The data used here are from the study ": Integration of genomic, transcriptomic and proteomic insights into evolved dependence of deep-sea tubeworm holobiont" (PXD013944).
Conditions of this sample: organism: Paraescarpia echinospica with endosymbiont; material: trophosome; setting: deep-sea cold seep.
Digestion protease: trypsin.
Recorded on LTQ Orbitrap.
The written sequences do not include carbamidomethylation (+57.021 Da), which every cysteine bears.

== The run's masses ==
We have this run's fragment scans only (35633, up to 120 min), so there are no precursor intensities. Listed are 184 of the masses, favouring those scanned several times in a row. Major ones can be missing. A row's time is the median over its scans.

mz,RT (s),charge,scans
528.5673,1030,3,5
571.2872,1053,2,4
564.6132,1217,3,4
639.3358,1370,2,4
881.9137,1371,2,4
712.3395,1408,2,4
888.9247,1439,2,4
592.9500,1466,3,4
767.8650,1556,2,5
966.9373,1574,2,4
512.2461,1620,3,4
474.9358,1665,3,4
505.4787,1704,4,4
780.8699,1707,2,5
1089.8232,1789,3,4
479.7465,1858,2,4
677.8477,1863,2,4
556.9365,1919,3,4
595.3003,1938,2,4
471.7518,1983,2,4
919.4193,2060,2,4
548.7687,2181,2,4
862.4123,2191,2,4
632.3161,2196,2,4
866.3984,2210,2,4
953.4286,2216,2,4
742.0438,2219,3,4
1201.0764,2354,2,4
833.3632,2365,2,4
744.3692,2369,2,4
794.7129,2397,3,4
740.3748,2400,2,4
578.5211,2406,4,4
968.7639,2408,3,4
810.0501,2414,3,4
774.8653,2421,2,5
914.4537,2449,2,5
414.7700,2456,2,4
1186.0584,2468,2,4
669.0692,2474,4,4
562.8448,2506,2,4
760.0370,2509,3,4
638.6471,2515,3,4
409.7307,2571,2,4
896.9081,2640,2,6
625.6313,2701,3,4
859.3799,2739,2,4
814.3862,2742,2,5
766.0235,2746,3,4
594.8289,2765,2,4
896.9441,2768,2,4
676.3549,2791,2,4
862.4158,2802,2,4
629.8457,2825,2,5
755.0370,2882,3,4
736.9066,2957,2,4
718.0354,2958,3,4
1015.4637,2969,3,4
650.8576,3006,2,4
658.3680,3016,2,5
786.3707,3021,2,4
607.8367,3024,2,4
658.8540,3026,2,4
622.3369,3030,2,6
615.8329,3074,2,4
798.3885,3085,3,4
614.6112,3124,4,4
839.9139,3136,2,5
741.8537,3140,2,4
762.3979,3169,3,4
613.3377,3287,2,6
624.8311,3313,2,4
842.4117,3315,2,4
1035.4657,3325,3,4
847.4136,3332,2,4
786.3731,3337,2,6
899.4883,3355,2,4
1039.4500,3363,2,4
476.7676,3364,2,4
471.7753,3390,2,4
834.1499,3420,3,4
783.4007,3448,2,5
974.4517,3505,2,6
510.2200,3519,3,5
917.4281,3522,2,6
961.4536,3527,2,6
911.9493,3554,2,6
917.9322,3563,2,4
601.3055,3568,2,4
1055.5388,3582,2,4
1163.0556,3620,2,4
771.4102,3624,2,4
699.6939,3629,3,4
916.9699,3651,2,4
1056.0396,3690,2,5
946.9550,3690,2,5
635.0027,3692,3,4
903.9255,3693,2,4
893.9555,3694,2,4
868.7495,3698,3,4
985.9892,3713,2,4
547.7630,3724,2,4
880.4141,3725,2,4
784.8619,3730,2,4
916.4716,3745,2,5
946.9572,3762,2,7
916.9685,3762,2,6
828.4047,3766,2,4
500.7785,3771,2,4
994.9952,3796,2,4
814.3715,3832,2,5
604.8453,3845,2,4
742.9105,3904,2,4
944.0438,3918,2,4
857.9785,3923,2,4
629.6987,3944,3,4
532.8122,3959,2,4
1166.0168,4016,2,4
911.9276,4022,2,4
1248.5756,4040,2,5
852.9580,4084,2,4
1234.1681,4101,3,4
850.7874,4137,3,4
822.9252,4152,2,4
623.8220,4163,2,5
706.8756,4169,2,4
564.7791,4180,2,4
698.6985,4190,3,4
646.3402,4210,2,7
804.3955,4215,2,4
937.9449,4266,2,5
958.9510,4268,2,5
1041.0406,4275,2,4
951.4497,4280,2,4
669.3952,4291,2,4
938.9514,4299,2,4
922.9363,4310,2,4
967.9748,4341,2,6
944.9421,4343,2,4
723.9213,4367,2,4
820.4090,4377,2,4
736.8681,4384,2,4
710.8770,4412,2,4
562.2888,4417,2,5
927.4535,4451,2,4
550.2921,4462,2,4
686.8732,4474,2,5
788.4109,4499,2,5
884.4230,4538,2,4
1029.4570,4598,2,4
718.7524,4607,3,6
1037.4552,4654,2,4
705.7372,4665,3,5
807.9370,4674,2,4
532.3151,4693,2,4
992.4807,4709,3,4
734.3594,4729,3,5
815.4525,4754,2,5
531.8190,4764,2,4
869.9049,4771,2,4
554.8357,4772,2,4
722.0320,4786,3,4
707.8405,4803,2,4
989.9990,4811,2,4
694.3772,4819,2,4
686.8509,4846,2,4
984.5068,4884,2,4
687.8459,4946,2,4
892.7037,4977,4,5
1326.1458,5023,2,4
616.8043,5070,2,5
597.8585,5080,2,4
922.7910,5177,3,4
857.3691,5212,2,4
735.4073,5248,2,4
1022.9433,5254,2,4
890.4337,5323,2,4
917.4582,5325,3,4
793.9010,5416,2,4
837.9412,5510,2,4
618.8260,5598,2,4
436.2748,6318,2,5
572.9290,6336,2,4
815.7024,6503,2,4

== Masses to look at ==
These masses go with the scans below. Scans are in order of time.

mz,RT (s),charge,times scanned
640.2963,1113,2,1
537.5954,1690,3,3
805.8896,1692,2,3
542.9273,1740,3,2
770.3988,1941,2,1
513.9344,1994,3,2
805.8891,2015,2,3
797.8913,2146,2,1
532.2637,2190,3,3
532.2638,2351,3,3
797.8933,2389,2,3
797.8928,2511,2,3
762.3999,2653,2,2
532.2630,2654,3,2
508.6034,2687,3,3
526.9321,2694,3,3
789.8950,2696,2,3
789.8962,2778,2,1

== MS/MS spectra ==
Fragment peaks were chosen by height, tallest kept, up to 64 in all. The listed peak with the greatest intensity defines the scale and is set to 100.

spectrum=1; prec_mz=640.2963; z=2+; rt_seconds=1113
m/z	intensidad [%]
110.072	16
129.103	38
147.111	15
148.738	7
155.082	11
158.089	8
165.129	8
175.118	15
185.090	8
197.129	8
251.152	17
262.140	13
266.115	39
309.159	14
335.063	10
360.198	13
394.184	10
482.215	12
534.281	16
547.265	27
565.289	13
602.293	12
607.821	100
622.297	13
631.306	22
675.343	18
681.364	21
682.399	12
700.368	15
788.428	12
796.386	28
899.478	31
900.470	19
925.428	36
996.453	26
Best candidate: EGPAEDFGSKDK (confidence 99%)
Ions assigned: 147.111 is y1+, 262.140 is y2+, 534.281 is y5+, 681.364 is y6+, 796.386 is y7+, 925.428 is y8+, 996.453 is y9+, 547.265 is y10++, 129.103 is y1-H2O+, 266.115 is b3-H2O+

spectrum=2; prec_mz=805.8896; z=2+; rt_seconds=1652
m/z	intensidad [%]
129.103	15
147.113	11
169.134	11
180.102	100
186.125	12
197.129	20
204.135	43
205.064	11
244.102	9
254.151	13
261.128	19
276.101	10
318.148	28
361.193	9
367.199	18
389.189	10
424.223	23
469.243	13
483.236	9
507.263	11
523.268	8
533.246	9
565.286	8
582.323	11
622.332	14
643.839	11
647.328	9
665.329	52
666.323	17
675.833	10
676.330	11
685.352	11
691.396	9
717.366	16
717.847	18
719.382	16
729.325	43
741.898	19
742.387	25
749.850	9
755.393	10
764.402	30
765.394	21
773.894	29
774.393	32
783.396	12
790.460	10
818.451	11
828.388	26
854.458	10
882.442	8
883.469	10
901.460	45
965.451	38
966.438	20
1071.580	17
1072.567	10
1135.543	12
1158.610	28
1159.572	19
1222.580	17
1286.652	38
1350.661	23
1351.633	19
Best candidate: LM(ox)GASGIHVGTM(ox)GYGK (confidence 99%)
Ions assigned: 147.113 is y1+, 204.135 is y2+, 367.199 is y3+, 424.223 is y4+, 729.325 is y7+, 828.388 is y8+, 965.451 is y9+, 483.236 is y9++, 1135.543 is y11+, 1222.580 is y12+, 647.328 is y13++, 1350.661 is y14+, 675.833 is y14++, 261.128 is b2+, 318.148 is b3+, 389.189 is b4+, 533.246 is b6+, 783.396 is b8+, 882.442 is b9+, 129.103 is y1-H2O+, 186.125 is y2-H2O+, 665.329 is y7-CH4SO+, 901.460 is y9-CH4SO+, 1286.652 is y14-CH4SO+, 197.129 is b2-CH4SO+, 254.151 is b3-CH4SO+, 469.243 is b6-CH4SO+, 582.323 is b7-CH4SO+, 719.382 is b8-CH4SO+, 818.451 is b9-CH4SO+, 361.193 is a4+, 755.393 is a8+, 854.458 is a9+, 773.894 is precursor-CH4SO++, 276.101 is internal-M(ox)GA, 676.330 is y14++ isotope, 774.393 is precursor-CH4SO++ isotope

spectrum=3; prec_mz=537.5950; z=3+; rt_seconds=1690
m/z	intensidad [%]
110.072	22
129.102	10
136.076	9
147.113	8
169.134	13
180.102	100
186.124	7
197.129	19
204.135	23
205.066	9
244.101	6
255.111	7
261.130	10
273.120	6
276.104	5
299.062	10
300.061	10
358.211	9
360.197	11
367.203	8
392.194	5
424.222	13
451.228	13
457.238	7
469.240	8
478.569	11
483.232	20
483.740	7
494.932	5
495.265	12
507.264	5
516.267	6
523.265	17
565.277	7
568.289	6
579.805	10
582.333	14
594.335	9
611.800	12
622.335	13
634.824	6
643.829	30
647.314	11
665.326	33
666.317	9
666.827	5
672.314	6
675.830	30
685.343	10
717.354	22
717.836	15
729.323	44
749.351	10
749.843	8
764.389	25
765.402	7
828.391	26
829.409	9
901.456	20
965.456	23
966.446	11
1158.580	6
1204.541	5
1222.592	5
Same neutral mass as scan 2, at another charge. The peaks in common include that scan's y4+, y7+, y8+, y9+, y9++, y12+, y13++ and y14++.
Best candidate: LM(ox)GASGIHVGTM(ox)GYGK (confidence 99%)
Ions assigned: 147.113 is y1+, 204.135 is y2+, 367.203 is y3+, 424.222 is y4+, 672.314 is y6+, 729.323 is y7+, 828.391 is y8+, 965.456 is y9+, 483.232 is y9++, 568.289 is y11++, 1222.592 is y12+, 611.800 is y12++, 647.314 is y13++, 675.830 is y14++, 749.351 is y15++, 261.130 is b2+, 392.194 is b8++, 129.102 is y1-H2O+, 186.124 is y2-H2O+, 665.326 is y7-CH4SO+, 901.456 is y9-CH4SO+, 451.228 is y9-CH4SO++, 579.805 is y12-CH4SO++, 643.829 is y14-CH4SO++, 666.827 is y14-H2O++, 197.129 is b2-CH4SO+, 469.240 is b6-CH4SO+, 273.120 is internal-GASG, 276.104 is internal-M(ox)GA, 110.072 is imm(H), 136.076 is imm(Y)

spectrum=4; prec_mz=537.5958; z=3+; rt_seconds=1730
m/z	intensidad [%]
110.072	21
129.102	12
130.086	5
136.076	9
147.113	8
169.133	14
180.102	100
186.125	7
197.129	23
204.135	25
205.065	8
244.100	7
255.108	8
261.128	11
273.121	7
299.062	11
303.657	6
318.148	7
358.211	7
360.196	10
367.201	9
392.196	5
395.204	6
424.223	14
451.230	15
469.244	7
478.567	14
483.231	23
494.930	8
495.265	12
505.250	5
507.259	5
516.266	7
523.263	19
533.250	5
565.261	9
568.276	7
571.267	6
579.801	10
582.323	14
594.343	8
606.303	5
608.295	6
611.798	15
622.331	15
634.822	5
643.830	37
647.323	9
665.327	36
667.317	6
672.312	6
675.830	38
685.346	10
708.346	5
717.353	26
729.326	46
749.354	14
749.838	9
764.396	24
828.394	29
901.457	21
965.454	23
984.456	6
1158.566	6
The same neutral mass as scan 2, at another charge. Recurring here: that scan's y3+, y4+, y7+, y8+, y9+, y9++, y13++ and y14++.
Best candidate: LM(ox)GASGIHVGTM(ox)GYGK (confidence 99%)
Ions assigned: 147.113 is y1+, 204.135 is y2+, 367.201 is y3+, 424.223 is y4+, 672.312 is y6+, 729.326 is y7+, 828.394 is y8+, 965.454 is y9+, 483.231 is y9++, 568.276 is y11++, 611.798 is y12++, 647.323 is y13++, 675.830 is y14++, 749.354 is y15++, 261.128 is b2+, 318.148 is b3+, 392.196 is b8++, 129.102 is y1-H2O+, 130.086 is y1-NH3+, 186.125 is y2-H2O+, 507.259 is y5-CH4SO+, 665.327 is y7-CH4SO+, 764.396 is y8-CH4SO+, 901.457 is y9-CH4SO+, 451.230 is y9-CH4SO++, 579.801 is y12-CH4SO++, 643.830 is y14-CH4SO++, 667.317 is y14-NH3++, 717.353 is y15-CH4SO++, 197.129 is b2-CH4SO+, 469.244 is b6-CH4SO+, 582.323 is b7-CH4SO+, 516.266 is precursor-CH4SO+++, 273.121 is internal-GASG, 395.204 is internal-SGIH, 110.072 is imm(H), 136.076 is imm(Y)

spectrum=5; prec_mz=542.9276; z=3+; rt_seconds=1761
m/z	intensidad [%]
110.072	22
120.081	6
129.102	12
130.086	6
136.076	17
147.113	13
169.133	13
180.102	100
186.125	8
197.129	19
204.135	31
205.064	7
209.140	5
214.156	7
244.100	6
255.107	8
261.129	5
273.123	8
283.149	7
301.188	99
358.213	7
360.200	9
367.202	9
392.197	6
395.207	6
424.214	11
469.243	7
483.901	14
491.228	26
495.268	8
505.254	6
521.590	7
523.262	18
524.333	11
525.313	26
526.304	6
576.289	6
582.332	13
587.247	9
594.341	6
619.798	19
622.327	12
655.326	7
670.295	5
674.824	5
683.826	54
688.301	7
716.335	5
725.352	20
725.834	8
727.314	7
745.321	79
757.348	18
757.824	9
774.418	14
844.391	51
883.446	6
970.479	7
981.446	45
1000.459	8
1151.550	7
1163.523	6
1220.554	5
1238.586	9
Against scan 4, the neutral mass is about 16.00 Da heavier. The peaks in common include that scan's b2+, b8++, y1+, y2+, y3+ and y4+. Shifted by that mass, divided by the ion's charge: scan 4's y6+ to 688.301, y7+ to 745.321, y8+ to 844.391, y9+ to 981.446, y9++ to 491.228.
Best candidate: LM(ox)GASGIHVGTM(diox)GYGK (confidence 90%)
Ions assigned: 147.113 is y1+, 204.135 is y2+, 367.202 is y3+, 424.214 is y4+, 587.247 is y5+, 688.301 is y6+, 745.321 is y7+, 844.391 is y8+, 981.446 is y9+, 491.228 is y9++, 1151.550 is y11+, 576.289 is y11++, 1238.586 is y12+, 619.798 is y12++, 655.326 is y13++, 683.826 is y14++, 757.348 is y15++, 261.129 is b2+, 392.197 is b8++, 129.102 is y1-H2O+, 130.086 is y1-NH3+, 186.125 is y2-H2O+, 670.295 is y6-H2O+, 727.314 is y7-H2O+, 674.824 is y14-H2O++, 197.129 is b2-CH4SO+, 469.243 is b6-CH4SO+, 205.064 is internal-M(ox)G, 273.123 is internal-GASG, 395.207 is internal-SGIH, 110.072 is imm(H), 136.076 is imm(Y)

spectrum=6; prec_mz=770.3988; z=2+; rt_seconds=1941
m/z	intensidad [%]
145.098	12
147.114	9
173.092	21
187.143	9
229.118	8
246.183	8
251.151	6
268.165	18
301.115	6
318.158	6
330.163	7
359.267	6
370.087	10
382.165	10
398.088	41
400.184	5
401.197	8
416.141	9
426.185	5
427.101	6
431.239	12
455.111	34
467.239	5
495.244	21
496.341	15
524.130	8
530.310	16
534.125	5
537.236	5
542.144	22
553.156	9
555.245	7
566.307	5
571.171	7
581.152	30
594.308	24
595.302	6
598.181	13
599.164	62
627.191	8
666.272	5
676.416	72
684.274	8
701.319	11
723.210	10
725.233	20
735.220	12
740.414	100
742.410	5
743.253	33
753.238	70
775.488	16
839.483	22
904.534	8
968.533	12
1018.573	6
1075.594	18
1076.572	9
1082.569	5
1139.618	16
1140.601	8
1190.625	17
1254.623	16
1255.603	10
Best candidate: ATLDGNEVPM(ox)HLVK (confidence 98%)
Ions assigned: 147.114 is y1+, 246.183 is y2+, 359.267 is y3+, 740.414 is y6+, 839.483 is y7+, 968.533 is y8+, 1082.569 is y9+, 1254.623 is y11+, 173.092 is b2+, 701.319 is b7+, 676.416 is y6-CH4SO+, 775.488 is y7-CH4SO+, 904.534 is y8-CH4SO+, 1018.573 is y9-CH4SO+, 1075.594 is y10-CH4SO+, 1190.625 is y11-CH4SO+, 268.165 is b3-H2O+, 555.245 is b6-NH3+, 145.098 is a2+, 301.115 is internal-GNE, 400.184 is internal-LDGN, 416.141 is internal-DGNE, 495.244 is internal-PM(ox)HL, 594.308 is internal-PM(ox)HLV

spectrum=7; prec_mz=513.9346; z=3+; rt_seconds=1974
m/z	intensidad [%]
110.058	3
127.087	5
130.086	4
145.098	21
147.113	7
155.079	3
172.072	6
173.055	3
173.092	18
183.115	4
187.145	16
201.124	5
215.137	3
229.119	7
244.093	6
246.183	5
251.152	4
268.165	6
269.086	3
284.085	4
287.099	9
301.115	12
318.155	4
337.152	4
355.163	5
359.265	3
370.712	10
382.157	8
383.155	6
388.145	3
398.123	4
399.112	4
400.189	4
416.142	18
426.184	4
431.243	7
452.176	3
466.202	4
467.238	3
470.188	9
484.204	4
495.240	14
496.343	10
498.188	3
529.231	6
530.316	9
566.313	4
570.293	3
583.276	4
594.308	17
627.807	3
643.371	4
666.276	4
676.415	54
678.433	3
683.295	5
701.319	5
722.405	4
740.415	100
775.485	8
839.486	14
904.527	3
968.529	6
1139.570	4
The same neutral mass as scan 6, at another charge. Recurring here: that scan's b2+, b7+, y1+, y2+, y3+, y6+, y7+ and y8+.
Best candidate: ATLDGNEVPM(ox)HLVK (confidence 98%)
Ions assigned: 147.113 is y1+, 246.183 is y2+, 359.265 is y3+, 643.371 is y5+, 740.415 is y6+, 370.712 is y6++, 839.486 is y7+, 968.529 is y8+, 570.293 is y10++, 627.807 is y11++, 173.092 is b2+, 701.319 is b7+, 130.086 is y1-NH3+, 676.415 is y6-CH4SO+, 775.485 is y7-CH4SO+, 904.527 is y8-CH4SO+, 155.079 is b2-H2O+, 268.165 is b3-H2O+, 683.295 is b7-H2O+, 145.098 is a2+, 172.072 is internal-GN, 173.055 is internal-DG, 201.124 is internal-LD-CO, 229.119 is internal-LD, 244.093 is internal-NE, 251.152 is internal-HL, 287.099 is internal-DGN, 301.115 is internal-GNE, 382.157 is internal-PM(ox)H, 416.142 is internal-DGNE, 495.240 is internal-PM(ox)HL, 594.308 is internal-PM(ox)HLV

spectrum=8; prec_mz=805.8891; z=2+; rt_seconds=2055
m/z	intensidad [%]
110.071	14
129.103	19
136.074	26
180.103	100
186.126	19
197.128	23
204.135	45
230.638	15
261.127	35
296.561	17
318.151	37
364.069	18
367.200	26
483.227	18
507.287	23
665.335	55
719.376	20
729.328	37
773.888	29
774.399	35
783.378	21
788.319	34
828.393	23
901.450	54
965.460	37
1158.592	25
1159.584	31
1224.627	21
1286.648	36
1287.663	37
The same neutral mass as scan 3, at another charge, but 6 min later. Shared peaks include that scan's b2+, y2+, y3+, y7+, y8+, y9+ and y9++.
Best candidate: LM(ox)GASGIHVGTM(ox)GYGK (confidence 90%)
Ions assigned: 204.135 is y2+, 367.200 is y3+, 729.328 is y7+, 828.393 is y8+, 965.460 is y9+, 483.227 is y9++, 261.127 is b2+, 318.151 is b3+, 783.378 is b8+, 129.103 is y1-H2O+, 186.126 is y2-H2O+, 901.450 is y9-CH4SO+, 1158.592 is y12-CH4SO+, 1286.648 is y14-CH4SO+, 197.128 is b2-CH4SO+, 773.888 is precursor-CH4SO++, 110.071 is imm(H), 136.074 is imm(Y)

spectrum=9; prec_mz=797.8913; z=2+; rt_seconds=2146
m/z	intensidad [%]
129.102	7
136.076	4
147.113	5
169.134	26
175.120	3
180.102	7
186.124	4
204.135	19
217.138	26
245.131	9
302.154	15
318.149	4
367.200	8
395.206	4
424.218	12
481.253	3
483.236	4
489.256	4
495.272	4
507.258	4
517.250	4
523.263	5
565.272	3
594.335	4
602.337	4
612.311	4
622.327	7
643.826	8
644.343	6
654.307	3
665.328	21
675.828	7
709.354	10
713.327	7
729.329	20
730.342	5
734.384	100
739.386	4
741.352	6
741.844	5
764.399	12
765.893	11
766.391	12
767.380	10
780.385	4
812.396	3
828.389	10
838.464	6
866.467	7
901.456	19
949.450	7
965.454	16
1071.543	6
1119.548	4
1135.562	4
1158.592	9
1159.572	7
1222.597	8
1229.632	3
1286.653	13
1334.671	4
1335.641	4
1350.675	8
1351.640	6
Against scan 3, the neutral mass is about 16.00 Da lighter. Recurring here: that scan's y3+, y4+, y7+, y8+, y9+, y9++, y12+ and y14++. Shifted by that mass, divided by the ion's charge: scan 3's b2+ to 245.131, y15++ to 741.352.
Best candidate: LMGASGIHVGTM(ox)GYGK (confidence 99%)
Ions assigned: 147.113 is y1+, 204.135 is y2+, 367.200 is y3+, 424.218 is y4+, 729.329 is y7+, 828.389 is y8+, 965.454 is y9+, 483.236 is y9++, 1135.562 is y11+, 1222.597 is y12+, 675.828 is y14++, 741.352 is y15++, 245.131 is b2+, 302.154 is b3+, 517.250 is b6+, 767.380 is b8+, 866.467 is b9+, 129.102 is y1-H2O+, 186.124 is y2-H2O+, 507.258 is y5-CH4SO+, 665.328 is y7-CH4SO+, 764.399 is y8-CH4SO+, 901.456 is y9-CH4SO+, 1158.592 is y12-CH4SO+, 1229.632 is y13-CH4SO+, 1286.653 is y14-CH4SO+, 643.826 is y14-CH4SO++, 709.354 is y15-CH4SO++, 612.311 is b7-H2O+, 217.138 is a2+, 838.464 is a9+, 765.893 is precursor-CH4SO++, 395.206 is internal-SGIH, 136.076 is imm(Y), 766.391 is precursor-CH4SO++ isotope

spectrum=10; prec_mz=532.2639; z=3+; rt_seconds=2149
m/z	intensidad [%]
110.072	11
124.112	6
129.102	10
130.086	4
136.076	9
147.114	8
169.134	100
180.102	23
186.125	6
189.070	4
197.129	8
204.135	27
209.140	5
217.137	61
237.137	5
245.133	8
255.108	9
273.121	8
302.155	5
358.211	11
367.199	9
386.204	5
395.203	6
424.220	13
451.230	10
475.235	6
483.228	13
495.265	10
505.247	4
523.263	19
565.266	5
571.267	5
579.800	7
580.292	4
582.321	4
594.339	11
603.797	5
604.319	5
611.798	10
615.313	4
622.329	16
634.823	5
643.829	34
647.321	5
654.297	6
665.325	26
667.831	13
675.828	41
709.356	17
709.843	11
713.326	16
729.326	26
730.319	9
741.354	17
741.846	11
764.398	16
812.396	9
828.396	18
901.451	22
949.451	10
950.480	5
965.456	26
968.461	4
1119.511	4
Same neutral mass as scan 9, at another charge and at about the same time. The peaks in common include scan 9's y3+, y4+, y7+, y8+, y9+, y9++, y14++ and y15++.
Best candidate: LMGASGIHVGTM(ox)GYGK (confidence 99%)
Ions assigned: 147.114 is y1+, 204.135 is y2+, 367.199 is y3+, 424.220 is y4+, 729.326 is y7+, 828.396 is y8+, 965.456 is y9+, 483.228 is y9++, 611.798 is y12++, 647.321 is y13++, 675.828 is y14++, 741.354 is y15++, 245.133 is b2+, 302.155 is b3+, 129.102 is y1-H2O+, 130.086 is y1-NH3+, 186.125 is y2-H2O+, 654.297 is y6-H2O+, 665.325 is y7-CH4SO+, 764.398 is y8-CH4SO+, 901.451 is y9-CH4SO+, 451.230 is y9-CH4SO++, 579.800 is y12-CH4SO++, 643.829 is y14-CH4SO++, 217.137 is a2+, 273.121 is internal-GASG, 395.203 is internal-SGIH, 110.072 is imm(H), 136.076 is imm(Y)

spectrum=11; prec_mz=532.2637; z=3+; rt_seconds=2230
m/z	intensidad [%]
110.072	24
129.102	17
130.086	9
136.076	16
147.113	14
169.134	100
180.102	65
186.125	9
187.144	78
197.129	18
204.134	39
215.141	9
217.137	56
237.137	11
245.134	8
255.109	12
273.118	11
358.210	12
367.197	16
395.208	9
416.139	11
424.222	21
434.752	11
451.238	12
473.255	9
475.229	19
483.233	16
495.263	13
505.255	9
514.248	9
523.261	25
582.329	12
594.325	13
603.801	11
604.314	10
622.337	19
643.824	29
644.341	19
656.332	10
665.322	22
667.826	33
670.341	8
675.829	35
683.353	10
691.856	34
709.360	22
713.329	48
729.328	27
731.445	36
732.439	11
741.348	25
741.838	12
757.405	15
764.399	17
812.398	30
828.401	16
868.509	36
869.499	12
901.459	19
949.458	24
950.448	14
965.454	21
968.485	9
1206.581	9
Same precursor as scan 10. A modification may sit on another residue here, which would move the fragments between the two sites. Shared peaks include scan 10's y1+, y2+, y3+, y4+ and y15++.
Best candidate: LM(ox)GASGIHVGTMGYGK (confidence 85%); alternatively LMGASGIHVGTM(ox)GYGK (confidence 10%)
Ions assigned (first sequence): 147.113 is y1+, 204.134 is y2+, 367.197 is y3+, 424.222 is y4+, 713.329 is y7+, 812.398 is y8+, 949.458 is y9+, 475.229 is y9++, 1206.581 is y12+, 603.801 is y12++, 667.826 is y14++, 741.348 is y15++, 129.102 is y1-H2O+, 130.086 is y1-NH3+, 186.125 is y2-H2O+, 523.261 is y10-NH3++, 197.129 is b2-CH4SO+, 582.329 is b7-CH4SO+, 273.118 is internal-GASG, 110.072 is imm(H), 136.076 is imm(Y)

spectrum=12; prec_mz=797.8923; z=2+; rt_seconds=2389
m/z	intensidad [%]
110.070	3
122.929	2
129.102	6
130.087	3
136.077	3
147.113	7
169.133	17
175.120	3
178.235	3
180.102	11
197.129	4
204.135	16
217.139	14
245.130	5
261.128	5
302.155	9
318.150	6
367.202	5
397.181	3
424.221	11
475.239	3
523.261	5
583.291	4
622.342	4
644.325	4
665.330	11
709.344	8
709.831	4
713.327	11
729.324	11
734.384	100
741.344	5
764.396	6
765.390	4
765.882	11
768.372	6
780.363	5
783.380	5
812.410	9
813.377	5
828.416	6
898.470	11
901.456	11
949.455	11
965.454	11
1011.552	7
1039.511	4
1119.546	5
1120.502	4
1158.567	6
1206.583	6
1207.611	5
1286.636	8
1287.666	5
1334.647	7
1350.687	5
Same neutral mass as scan 10, in a different charge state, but 4 min later. A modification may sit on another residue here, which would move the fragments between the two sites. Recurring here: that scan's y1+, y2+, y3+, y4+ and y15++.
Best candidate: LM(ox)GASGIHVGTMGYGK (confidence 99%)
Ions assigned: 147.113 is y1+, 204.135 is y2+, 367.202 is y3+, 424.221 is y4+, 713.327 is y7+, 812.410 is y8+, 949.455 is y9+, 475.239 is y9++, 1119.546 is y11+, 1206.583 is y12+, 1334.647 is y14+, 741.344 is y15++, 261.128 is b2+, 318.150 is b3+, 783.380 is b8+, 129.102 is y1-H2O+, 130.087 is y1-NH3+, 523.261 is y10-NH3++, 197.129 is b2-CH4SO+, 110.070 is imm(H), 136.077 is imm(Y)

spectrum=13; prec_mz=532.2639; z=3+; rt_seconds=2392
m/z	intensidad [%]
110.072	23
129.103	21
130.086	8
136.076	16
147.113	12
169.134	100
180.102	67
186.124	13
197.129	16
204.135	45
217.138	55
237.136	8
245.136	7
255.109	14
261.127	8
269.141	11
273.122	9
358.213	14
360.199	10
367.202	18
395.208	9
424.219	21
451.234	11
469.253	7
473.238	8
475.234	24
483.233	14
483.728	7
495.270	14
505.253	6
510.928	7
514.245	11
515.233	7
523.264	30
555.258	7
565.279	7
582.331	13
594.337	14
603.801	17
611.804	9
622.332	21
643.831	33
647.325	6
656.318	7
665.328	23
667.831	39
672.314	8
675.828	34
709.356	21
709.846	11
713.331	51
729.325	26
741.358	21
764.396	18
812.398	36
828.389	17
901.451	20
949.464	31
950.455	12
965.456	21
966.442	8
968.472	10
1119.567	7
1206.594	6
The same precursor as scan 10, but 4 min later. A modification may sit on another residue here, which would move the fragments between the two sites. Shared peaks include that scan's y1+, y2+, y3+, y4+ and y15++.
Best candidate: LM(ox)GASGIHVGTMGYGK (confidence 99%)
Ions assigned: 147.113 is y1+, 204.135 is y2+, 367.202 is y3+, 424.219 is y4+, 555.258 is y5+, 656.318 is y6+, 713.331 is y7+, 812.398 is y8+, 949.464 is y9+, 475.234 is y9++, 1119.567 is y11+, 1206.594 is y12+, 603.801 is y12++, 667.831 is y14++, 741.358 is y15++, 261.127 is b2+, 129.103 is y1-H2O+, 130.086 is y1-NH3+, 186.124 is y2-H2O+, 523.264 is y10-NH3++, 197.129 is b2-CH4SO+, 515.233 is b6-H2O+, 510.928 is precursor-CH4SO+++, 273.122 is internal-GASG, 395.208 is internal-SGIH, 110.072 is imm(H), 136.076 is imm(Y)

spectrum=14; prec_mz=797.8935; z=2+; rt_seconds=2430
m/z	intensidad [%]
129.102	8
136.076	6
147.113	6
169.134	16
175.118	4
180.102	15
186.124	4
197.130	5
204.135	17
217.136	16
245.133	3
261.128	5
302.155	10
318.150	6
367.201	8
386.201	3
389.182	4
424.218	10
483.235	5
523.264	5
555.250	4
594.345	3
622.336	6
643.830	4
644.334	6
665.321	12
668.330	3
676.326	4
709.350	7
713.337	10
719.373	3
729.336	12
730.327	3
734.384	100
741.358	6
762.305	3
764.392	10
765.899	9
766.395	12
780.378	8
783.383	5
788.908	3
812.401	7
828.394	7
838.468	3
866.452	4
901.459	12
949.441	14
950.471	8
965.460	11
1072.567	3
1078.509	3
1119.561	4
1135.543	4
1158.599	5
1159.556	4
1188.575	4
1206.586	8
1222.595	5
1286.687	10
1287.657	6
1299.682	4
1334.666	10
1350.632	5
Same precursor as scan 12. The peaks in common include that scan's y4+, y7+, y8+, y9+, y11+, y12+, y14+ and y15++.
Best candidate: LM(ox)GASGIHVGTMGYGK (confidence 99%)
Ions assigned: 147.113 is y1+, 204.135 is y2+, 367.201 is y3+, 424.218 is y4+, 555.250 is y5+, 713.337 is y7+, 812.401 is y8+, 949.441 is y9+, 1119.561 is y11+, 1206.586 is y12+, 1334.666 is y14+, 741.358 is y15++, 261.128 is b2+, 318.150 is b3+, 389.182 is b4+, 783.383 is b8+, 129.102 is y1-H2O+, 186.124 is y2-H2O+, 523.264 is y10-NH3++, 1188.575 is y12-H2O+, 709.350 is y15-CH4SO++, 197.130 is b2-CH4SO+, 136.076 is imm(Y)

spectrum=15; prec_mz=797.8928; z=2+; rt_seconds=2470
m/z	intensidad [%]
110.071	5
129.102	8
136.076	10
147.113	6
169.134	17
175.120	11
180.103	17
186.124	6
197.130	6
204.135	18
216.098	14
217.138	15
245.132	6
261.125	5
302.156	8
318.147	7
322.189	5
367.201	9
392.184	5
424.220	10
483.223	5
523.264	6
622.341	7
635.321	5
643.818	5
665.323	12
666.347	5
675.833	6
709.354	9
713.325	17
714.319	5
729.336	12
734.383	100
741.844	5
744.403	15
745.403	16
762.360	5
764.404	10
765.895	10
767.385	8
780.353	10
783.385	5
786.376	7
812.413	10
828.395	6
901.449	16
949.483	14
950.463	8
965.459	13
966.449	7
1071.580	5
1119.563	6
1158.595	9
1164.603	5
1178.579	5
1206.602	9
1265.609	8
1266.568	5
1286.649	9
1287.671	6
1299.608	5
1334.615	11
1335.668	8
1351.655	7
The same precursor as scan 12. A modification may sit on another residue here, which would move the fragments between the two sites. Shared peaks include that scan's y1+, y2+, y3+ and y4+.
Best candidate: LMGASGIHVGTM(ox)GYGK (confidence 80%); alternatively LM(ox)GASGIHVGTMGYGK (confidence 15%)
Ions assigned (first sequence): 147.113 is y1+, 204.135 is y2+, 367.201 is y3+, 424.220 is y4+, 729.336 is y7+, 828.395 is y8+, 965.459 is y9+, 483.223 is y9++, 675.833 is y14++, 245.132 is b2+, 302.156 is b3+, 767.385 is b8+, 129.102 is y1-H2O+, 186.124 is y2-H2O+, 665.323 is y7-CH4SO+, 1158.595 is y12-CH4SO+, 1286.649 is y14-CH4SO+, 217.138 is a2+, 765.895 is precursor-CH4SO++, 216.098 is internal-GAS, 110.071 is imm(H), 136.076 is imm(Y)

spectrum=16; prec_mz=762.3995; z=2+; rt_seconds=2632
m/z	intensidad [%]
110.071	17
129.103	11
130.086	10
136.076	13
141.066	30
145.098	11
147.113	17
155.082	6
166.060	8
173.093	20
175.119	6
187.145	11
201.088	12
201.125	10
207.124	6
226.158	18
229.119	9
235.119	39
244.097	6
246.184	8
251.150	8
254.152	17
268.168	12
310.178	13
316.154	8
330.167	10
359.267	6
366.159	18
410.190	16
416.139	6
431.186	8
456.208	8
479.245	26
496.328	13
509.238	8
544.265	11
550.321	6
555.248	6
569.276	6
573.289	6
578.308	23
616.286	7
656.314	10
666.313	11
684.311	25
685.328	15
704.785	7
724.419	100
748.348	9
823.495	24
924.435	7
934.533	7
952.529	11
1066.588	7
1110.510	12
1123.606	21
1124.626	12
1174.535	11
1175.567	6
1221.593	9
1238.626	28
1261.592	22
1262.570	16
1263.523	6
Against scan 7, the neutral mass is about 16.00 Da lighter. The peaks in common include that scan's b2+, y1+, y2+ and y3+. Moved by the same mass: that scan's y6+ to 724.419, y7+ to 823.495, y8+ to 952.529.
Best candidate: ATLDGNEVPMHLVK (confidence 99%)
Ions assigned: 147.113 is y1+, 246.184 is y2+, 359.267 is y3+, 496.328 is y4+, 724.419 is y6+, 823.495 is y7+, 952.529 is y8+, 1066.588 is y9+, 1123.606 is y10+, 1238.626 is y11+, 173.093 is b2+, 129.103 is y1-H2O+, 130.086 is y1-NH3+, 934.533 is y8-H2O+, 1221.593 is y11-NH3+, 155.082 is b2-H2O+, 268.168 is b3-H2O+, 555.248 is b6-NH3+, 1261.592 is b12-NH3+, 145.098 is a2+, 201.125 is internal-LD-CO, 229.119 is internal-LD, 251.150 is internal-HL, 330.167 is internal-TLD, 366.159 is internal-PMH, 479.245 is internal-PMHL, 110.071 is imm(H)

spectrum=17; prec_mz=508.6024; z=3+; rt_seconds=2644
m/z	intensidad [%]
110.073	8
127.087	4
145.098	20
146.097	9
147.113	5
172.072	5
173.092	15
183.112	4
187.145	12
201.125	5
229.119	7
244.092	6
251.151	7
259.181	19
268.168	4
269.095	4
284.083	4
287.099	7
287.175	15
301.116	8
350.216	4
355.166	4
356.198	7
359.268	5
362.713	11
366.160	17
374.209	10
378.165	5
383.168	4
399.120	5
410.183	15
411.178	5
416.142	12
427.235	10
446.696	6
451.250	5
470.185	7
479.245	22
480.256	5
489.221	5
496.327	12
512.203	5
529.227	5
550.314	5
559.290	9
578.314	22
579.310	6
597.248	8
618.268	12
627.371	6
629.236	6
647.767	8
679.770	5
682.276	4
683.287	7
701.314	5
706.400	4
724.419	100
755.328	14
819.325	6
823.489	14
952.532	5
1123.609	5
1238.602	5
The same neutral mass as scan 16, in a different charge state and at about the same time. Recurring here: scan 16's b2+, y1+, y3+, y4+, y6+, y7+ and y8+.
Best candidate: ATLDGNEVPMHLVK (confidence 99%)
Ions assigned: 147.113 is y1+, 359.268 is y3+, 496.327 is y4+, 627.371 is y5+, 724.419 is y6+, 362.713 is y6++, 823.489 is y7+, 952.532 is y8+, 173.092 is b2+, 701.314 is b7+, 268.168 is b3-H2O+, 145.098 is a2+, 287.099 is internal-DGN, 301.116 is internal-GNE, 366.160 is internal-PMH, 416.142 is internal-DGNE, 479.245 is internal-PMHL, 578.314 is internal-PMHLV, 110.073 is imm(H)

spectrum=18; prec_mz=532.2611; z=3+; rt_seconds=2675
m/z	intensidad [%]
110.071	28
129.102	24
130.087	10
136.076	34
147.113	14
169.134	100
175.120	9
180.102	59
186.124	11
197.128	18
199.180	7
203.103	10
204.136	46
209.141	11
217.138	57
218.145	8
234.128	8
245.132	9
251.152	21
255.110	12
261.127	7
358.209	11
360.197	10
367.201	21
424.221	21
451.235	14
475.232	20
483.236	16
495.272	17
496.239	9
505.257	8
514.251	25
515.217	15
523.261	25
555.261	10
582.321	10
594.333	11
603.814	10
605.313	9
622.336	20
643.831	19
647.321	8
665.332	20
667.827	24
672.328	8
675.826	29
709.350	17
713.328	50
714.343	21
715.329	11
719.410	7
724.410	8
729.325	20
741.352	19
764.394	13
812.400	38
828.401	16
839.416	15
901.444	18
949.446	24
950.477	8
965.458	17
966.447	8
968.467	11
The same neutral mass as scan 9, in a different charge state, but 9 min later. A modification may sit on another residue here, which would move the fragments between the two sites. Shared peaks include scan 9's y1+, y2+, y3+, y4+ and y15++.
Best candidate: LM(ox)GASGIHVGTMGYGK (confidence 70%); alternatively LMGASGIHVGTM(ox)GYGK (confidence 20%); alternatively LMGASGIH(ox)VGTMGYGK (confidence 5%)
Ions assigned (first sequence): 147.113 is y1+, 204.136 is y2+, 367.201 is y3+, 424.221 is y4+, 555.261 is y5+, 713.328 is y7+, 812.400 is y8+, 949.446 is y9+, 475.232 is y9++, 667.827 is y14++, 741.352 is y15++, 261.127 is b2+, 129.102 is y1-H2O+, 130.087 is y1-NH3+, 186.124 is y2-H2O+, 523.261 is y10-NH3++, 709.350 is y15-CH4SO++, 197.128 is b2-CH4SO+, 110.071 is imm(H), 136.076 is imm(Y)

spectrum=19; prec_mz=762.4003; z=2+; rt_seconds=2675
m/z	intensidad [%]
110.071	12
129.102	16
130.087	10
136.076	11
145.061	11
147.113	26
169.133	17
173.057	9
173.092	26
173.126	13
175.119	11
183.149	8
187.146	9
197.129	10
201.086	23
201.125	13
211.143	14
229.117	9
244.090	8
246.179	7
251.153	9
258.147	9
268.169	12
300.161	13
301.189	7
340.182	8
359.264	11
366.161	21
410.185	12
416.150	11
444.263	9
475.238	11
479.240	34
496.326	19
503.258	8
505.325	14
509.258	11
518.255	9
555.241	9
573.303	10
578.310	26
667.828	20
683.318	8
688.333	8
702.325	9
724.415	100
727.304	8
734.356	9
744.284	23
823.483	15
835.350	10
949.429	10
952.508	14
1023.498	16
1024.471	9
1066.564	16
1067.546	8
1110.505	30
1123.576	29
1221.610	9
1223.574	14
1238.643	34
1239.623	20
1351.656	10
The same neutral mass as scan 17, in a different charge state. The peaks in common include scan 17's b2+, y1+, y3+, y4+, y6+ and y7+.
Best candidate: ATLDGNEVPMHLVK (confidence 99%)
Ions assigned: 147.113 is y1+, 246.179 is y2+, 359.264 is y3+, 496.326 is y4+, 724.415 is y6+, 823.483 is y7+, 1066.564 is y9+, 1123.576 is y10+, 173.092 is b2+, 129.102 is y1-H2O+, 130.087 is y1-NH3+, 1221.610 is y11-NH3+, 268.169 is b3-H2O+, 555.241 is b6-NH3+, 366.161 is internal-PMH, 479.240 is internal-PMHL, 578.310 is internal-PMHLV, 110.071 is imm(H)

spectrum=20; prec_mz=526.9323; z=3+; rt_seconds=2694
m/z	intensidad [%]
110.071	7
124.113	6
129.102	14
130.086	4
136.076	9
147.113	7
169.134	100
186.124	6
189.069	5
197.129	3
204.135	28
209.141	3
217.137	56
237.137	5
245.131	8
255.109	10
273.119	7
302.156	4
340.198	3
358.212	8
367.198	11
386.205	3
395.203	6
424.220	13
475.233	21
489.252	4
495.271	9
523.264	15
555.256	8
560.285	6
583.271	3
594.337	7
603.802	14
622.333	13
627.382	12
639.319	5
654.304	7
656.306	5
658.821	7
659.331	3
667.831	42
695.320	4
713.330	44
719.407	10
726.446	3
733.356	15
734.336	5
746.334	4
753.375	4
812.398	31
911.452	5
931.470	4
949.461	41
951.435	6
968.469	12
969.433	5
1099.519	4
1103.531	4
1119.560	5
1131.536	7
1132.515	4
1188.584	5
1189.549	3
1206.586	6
Against scan 9, this peptide measures about 15.99 Da lighter. The peaks in common include scan 9's b2+, b3+, y1+, y2+, y3+ and y4+. Shifted by that mass, divided by the ion's charge: that scan's y7+ to 713.330, y8+ to 812.398, y9+ to 949.461, y9++ to 475.233, y11+ to 1119.560.
Best candidate: LMGASGIHVGTMGYGK (confidence 99%)
Ions assigned: 147.113 is y1+, 204.135 is y2+, 367.198 is y3+, 424.220 is y4+, 555.256 is y5+, 656.306 is y6+, 713.330 is y7+, 812.398 is y8+, 949.461 is y9+, 475.233 is y9++, 1119.560 is y11+, 560.285 is y11++, 1206.586 is y12+, 603.802 is y12++, 639.319 is y13++, 667.831 is y14++, 733.356 is y15++, 245.131 is b2+, 302.156 is b3+, 129.102 is y1-H2O+, 130.086 is y1-NH3+, 186.124 is y2-H2O+, 695.320 is y7-H2O+, 523.264 is y10-NH3++, 1188.584 is y12-H2O+, 658.821 is y14-H2O++, 217.137 is a2+, 189.069 is internal-MG, 273.119 is internal-GASG, 395.203 is internal-SGIH, 110.071 is imm(H), 136.076 is imm(Y)

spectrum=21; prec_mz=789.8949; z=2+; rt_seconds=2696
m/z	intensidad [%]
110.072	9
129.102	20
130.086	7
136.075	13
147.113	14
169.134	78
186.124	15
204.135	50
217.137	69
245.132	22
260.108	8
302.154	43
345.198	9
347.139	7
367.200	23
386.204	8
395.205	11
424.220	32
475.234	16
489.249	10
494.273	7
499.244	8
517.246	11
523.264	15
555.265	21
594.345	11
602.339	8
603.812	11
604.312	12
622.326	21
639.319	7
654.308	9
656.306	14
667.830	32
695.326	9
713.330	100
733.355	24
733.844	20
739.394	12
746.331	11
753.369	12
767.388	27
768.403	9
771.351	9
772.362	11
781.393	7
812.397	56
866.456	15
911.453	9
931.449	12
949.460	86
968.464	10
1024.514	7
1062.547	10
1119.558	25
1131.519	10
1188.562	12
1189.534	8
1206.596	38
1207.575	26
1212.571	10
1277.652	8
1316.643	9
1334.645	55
The same neutral mass as scan 20, in a different charge state and at about the same time. Shared peaks include that scan's y8+, y9+, y9++, y11+, y12+, y13++, y14++ and y15++.
Best candidate: LMGASGIHVGTMGYGK (confidence 99%)
Ions assigned: 147.113 is y1+, 204.135 is y2+, 367.200 is y3+, 424.220 is y4+, 555.265 is y5+, 656.306 is y6+, 713.330 is y7+, 812.397 is y8+, 949.460 is y9+, 475.234 is y9++, 1062.547 is y10+, 1119.558 is y11+, 1206.596 is y12+, 1277.652 is y13+, 639.319 is y13++, 1334.645 is y14+, 667.830 is y14++, 733.355 is y15++, 245.132 is b2+, 302.154 is b3+, 517.246 is b6+, 767.388 is b8+, 866.456 is b9+, 1024.514 is b11+, 1212.571 is b13+, 129.102 is y1-H2O+, 130.086 is y1-NH3+, 186.124 is y2-H2O+, 695.326 is y7-H2O+, 931.449 is y9-H2O+, 523.264 is y10-NH3++, 1316.643 is y14-H2O+, 217.137 is a2+, 489.249 is a6+, 739.394 is a8+, 781.393 is precursor-NH3++, 260.108 is internal-MGA, 347.139 is internal-MGAS, 395.205 is internal-SGIH, 110.072 is imm(H), 136.075 is imm(Y)

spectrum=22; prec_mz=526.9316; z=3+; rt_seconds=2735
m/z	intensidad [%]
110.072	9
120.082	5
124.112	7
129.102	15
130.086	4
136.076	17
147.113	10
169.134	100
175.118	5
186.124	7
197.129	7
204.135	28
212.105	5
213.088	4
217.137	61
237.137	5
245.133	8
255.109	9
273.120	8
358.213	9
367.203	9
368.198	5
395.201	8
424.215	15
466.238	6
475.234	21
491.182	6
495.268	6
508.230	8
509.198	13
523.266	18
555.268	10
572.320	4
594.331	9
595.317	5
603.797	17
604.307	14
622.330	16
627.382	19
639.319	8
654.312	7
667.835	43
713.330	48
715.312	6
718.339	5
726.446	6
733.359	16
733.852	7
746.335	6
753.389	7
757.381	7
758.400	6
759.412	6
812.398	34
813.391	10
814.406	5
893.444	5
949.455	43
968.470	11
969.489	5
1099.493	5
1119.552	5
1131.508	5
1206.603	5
The same precursor as scan 20. Recurring here: scan 20's y9+, y9++, y11+, y12+, y12++, y13++, y14++ and y15++.
Best candidate: LMGASGIHVGTMGYGK (confidence 99%)
Ions assigned: 147.113 is y1+, 204.135 is y2+, 367.203 is y3+, 424.215 is y4+, 555.268 is y5+, 713.330 is y7+, 812.398 is y8+, 949.455 is y9+, 475.234 is y9++, 1119.552 is y11+, 1206.603 is y12+, 603.797 is y12++, 639.319 is y13++, 667.835 is y14++, 733.359 is y15++, 245.133 is b2+, 129.102 is y1-H2O+, 130.086 is y1-NH3+, 186.124 is y2-H2O+, 523.266 is y10-NH3++, 217.137 is a2+, 237.137 is internal-HV, 273.120 is internal-GASG, 110.072 is imm(H), 136.076 is imm(Y)

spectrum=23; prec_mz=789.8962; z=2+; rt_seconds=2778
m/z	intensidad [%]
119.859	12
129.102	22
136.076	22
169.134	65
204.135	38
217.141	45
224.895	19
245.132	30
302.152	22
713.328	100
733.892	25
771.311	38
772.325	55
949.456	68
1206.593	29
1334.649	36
Same precursor as scan 21. The peaks in common include that scan's b2+, b3+, y2+, y7+, y9+, y12+ and y14+.
Best candidate: LMGASGIHVGTMGYGK (confidence 90%)
Ions assigned: 204.135 is y2+, 713.328 is y7+, 949.456 is y9+, 1206.593 is y12+, 1334.649 is y14+, 245.132 is b2+, 302.152 is b3+, 129.102 is y1-H2O+, 136.076 is imm(Y)

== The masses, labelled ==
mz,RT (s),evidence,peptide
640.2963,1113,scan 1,EGPAEDFGSKDK
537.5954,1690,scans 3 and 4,LM(ox)GASGIHVGTM(ox)GYGK
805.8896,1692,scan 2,LM(ox)GASGIHVGTM(ox)GYGK
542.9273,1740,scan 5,LM(ox)GASGIHVGTM(diox)GYGK
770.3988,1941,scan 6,ATLDGNEVPM(ox)HLVK
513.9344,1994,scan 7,ATLDGNEVPM(ox)HLVK
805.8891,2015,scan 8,LM(ox)GASGIHVGTM(ox)GYGK
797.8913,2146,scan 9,LMGASGIHVGTM(ox)GYGK
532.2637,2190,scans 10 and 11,LMGASGIHVGTM(ox)GYGK
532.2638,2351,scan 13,LM(ox)GASGIHVGTMGYGK
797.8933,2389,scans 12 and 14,LM(ox)GASGIHVGTMGYGK
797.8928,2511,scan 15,LMGASGIHVGTM(ox)GYGK (site uncertain)
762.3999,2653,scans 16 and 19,ATLDGNEVPMHLVK
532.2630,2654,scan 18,LM(ox)GASGIHVGTMGYGK (site uncertain)
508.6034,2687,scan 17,ATLDGNEVPMHLVK
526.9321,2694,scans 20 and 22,LMGASGIHVGTMGYGK
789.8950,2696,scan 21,LMGASGIHVGTMGYGK
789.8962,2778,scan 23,LMGASGIHVGTMGYGK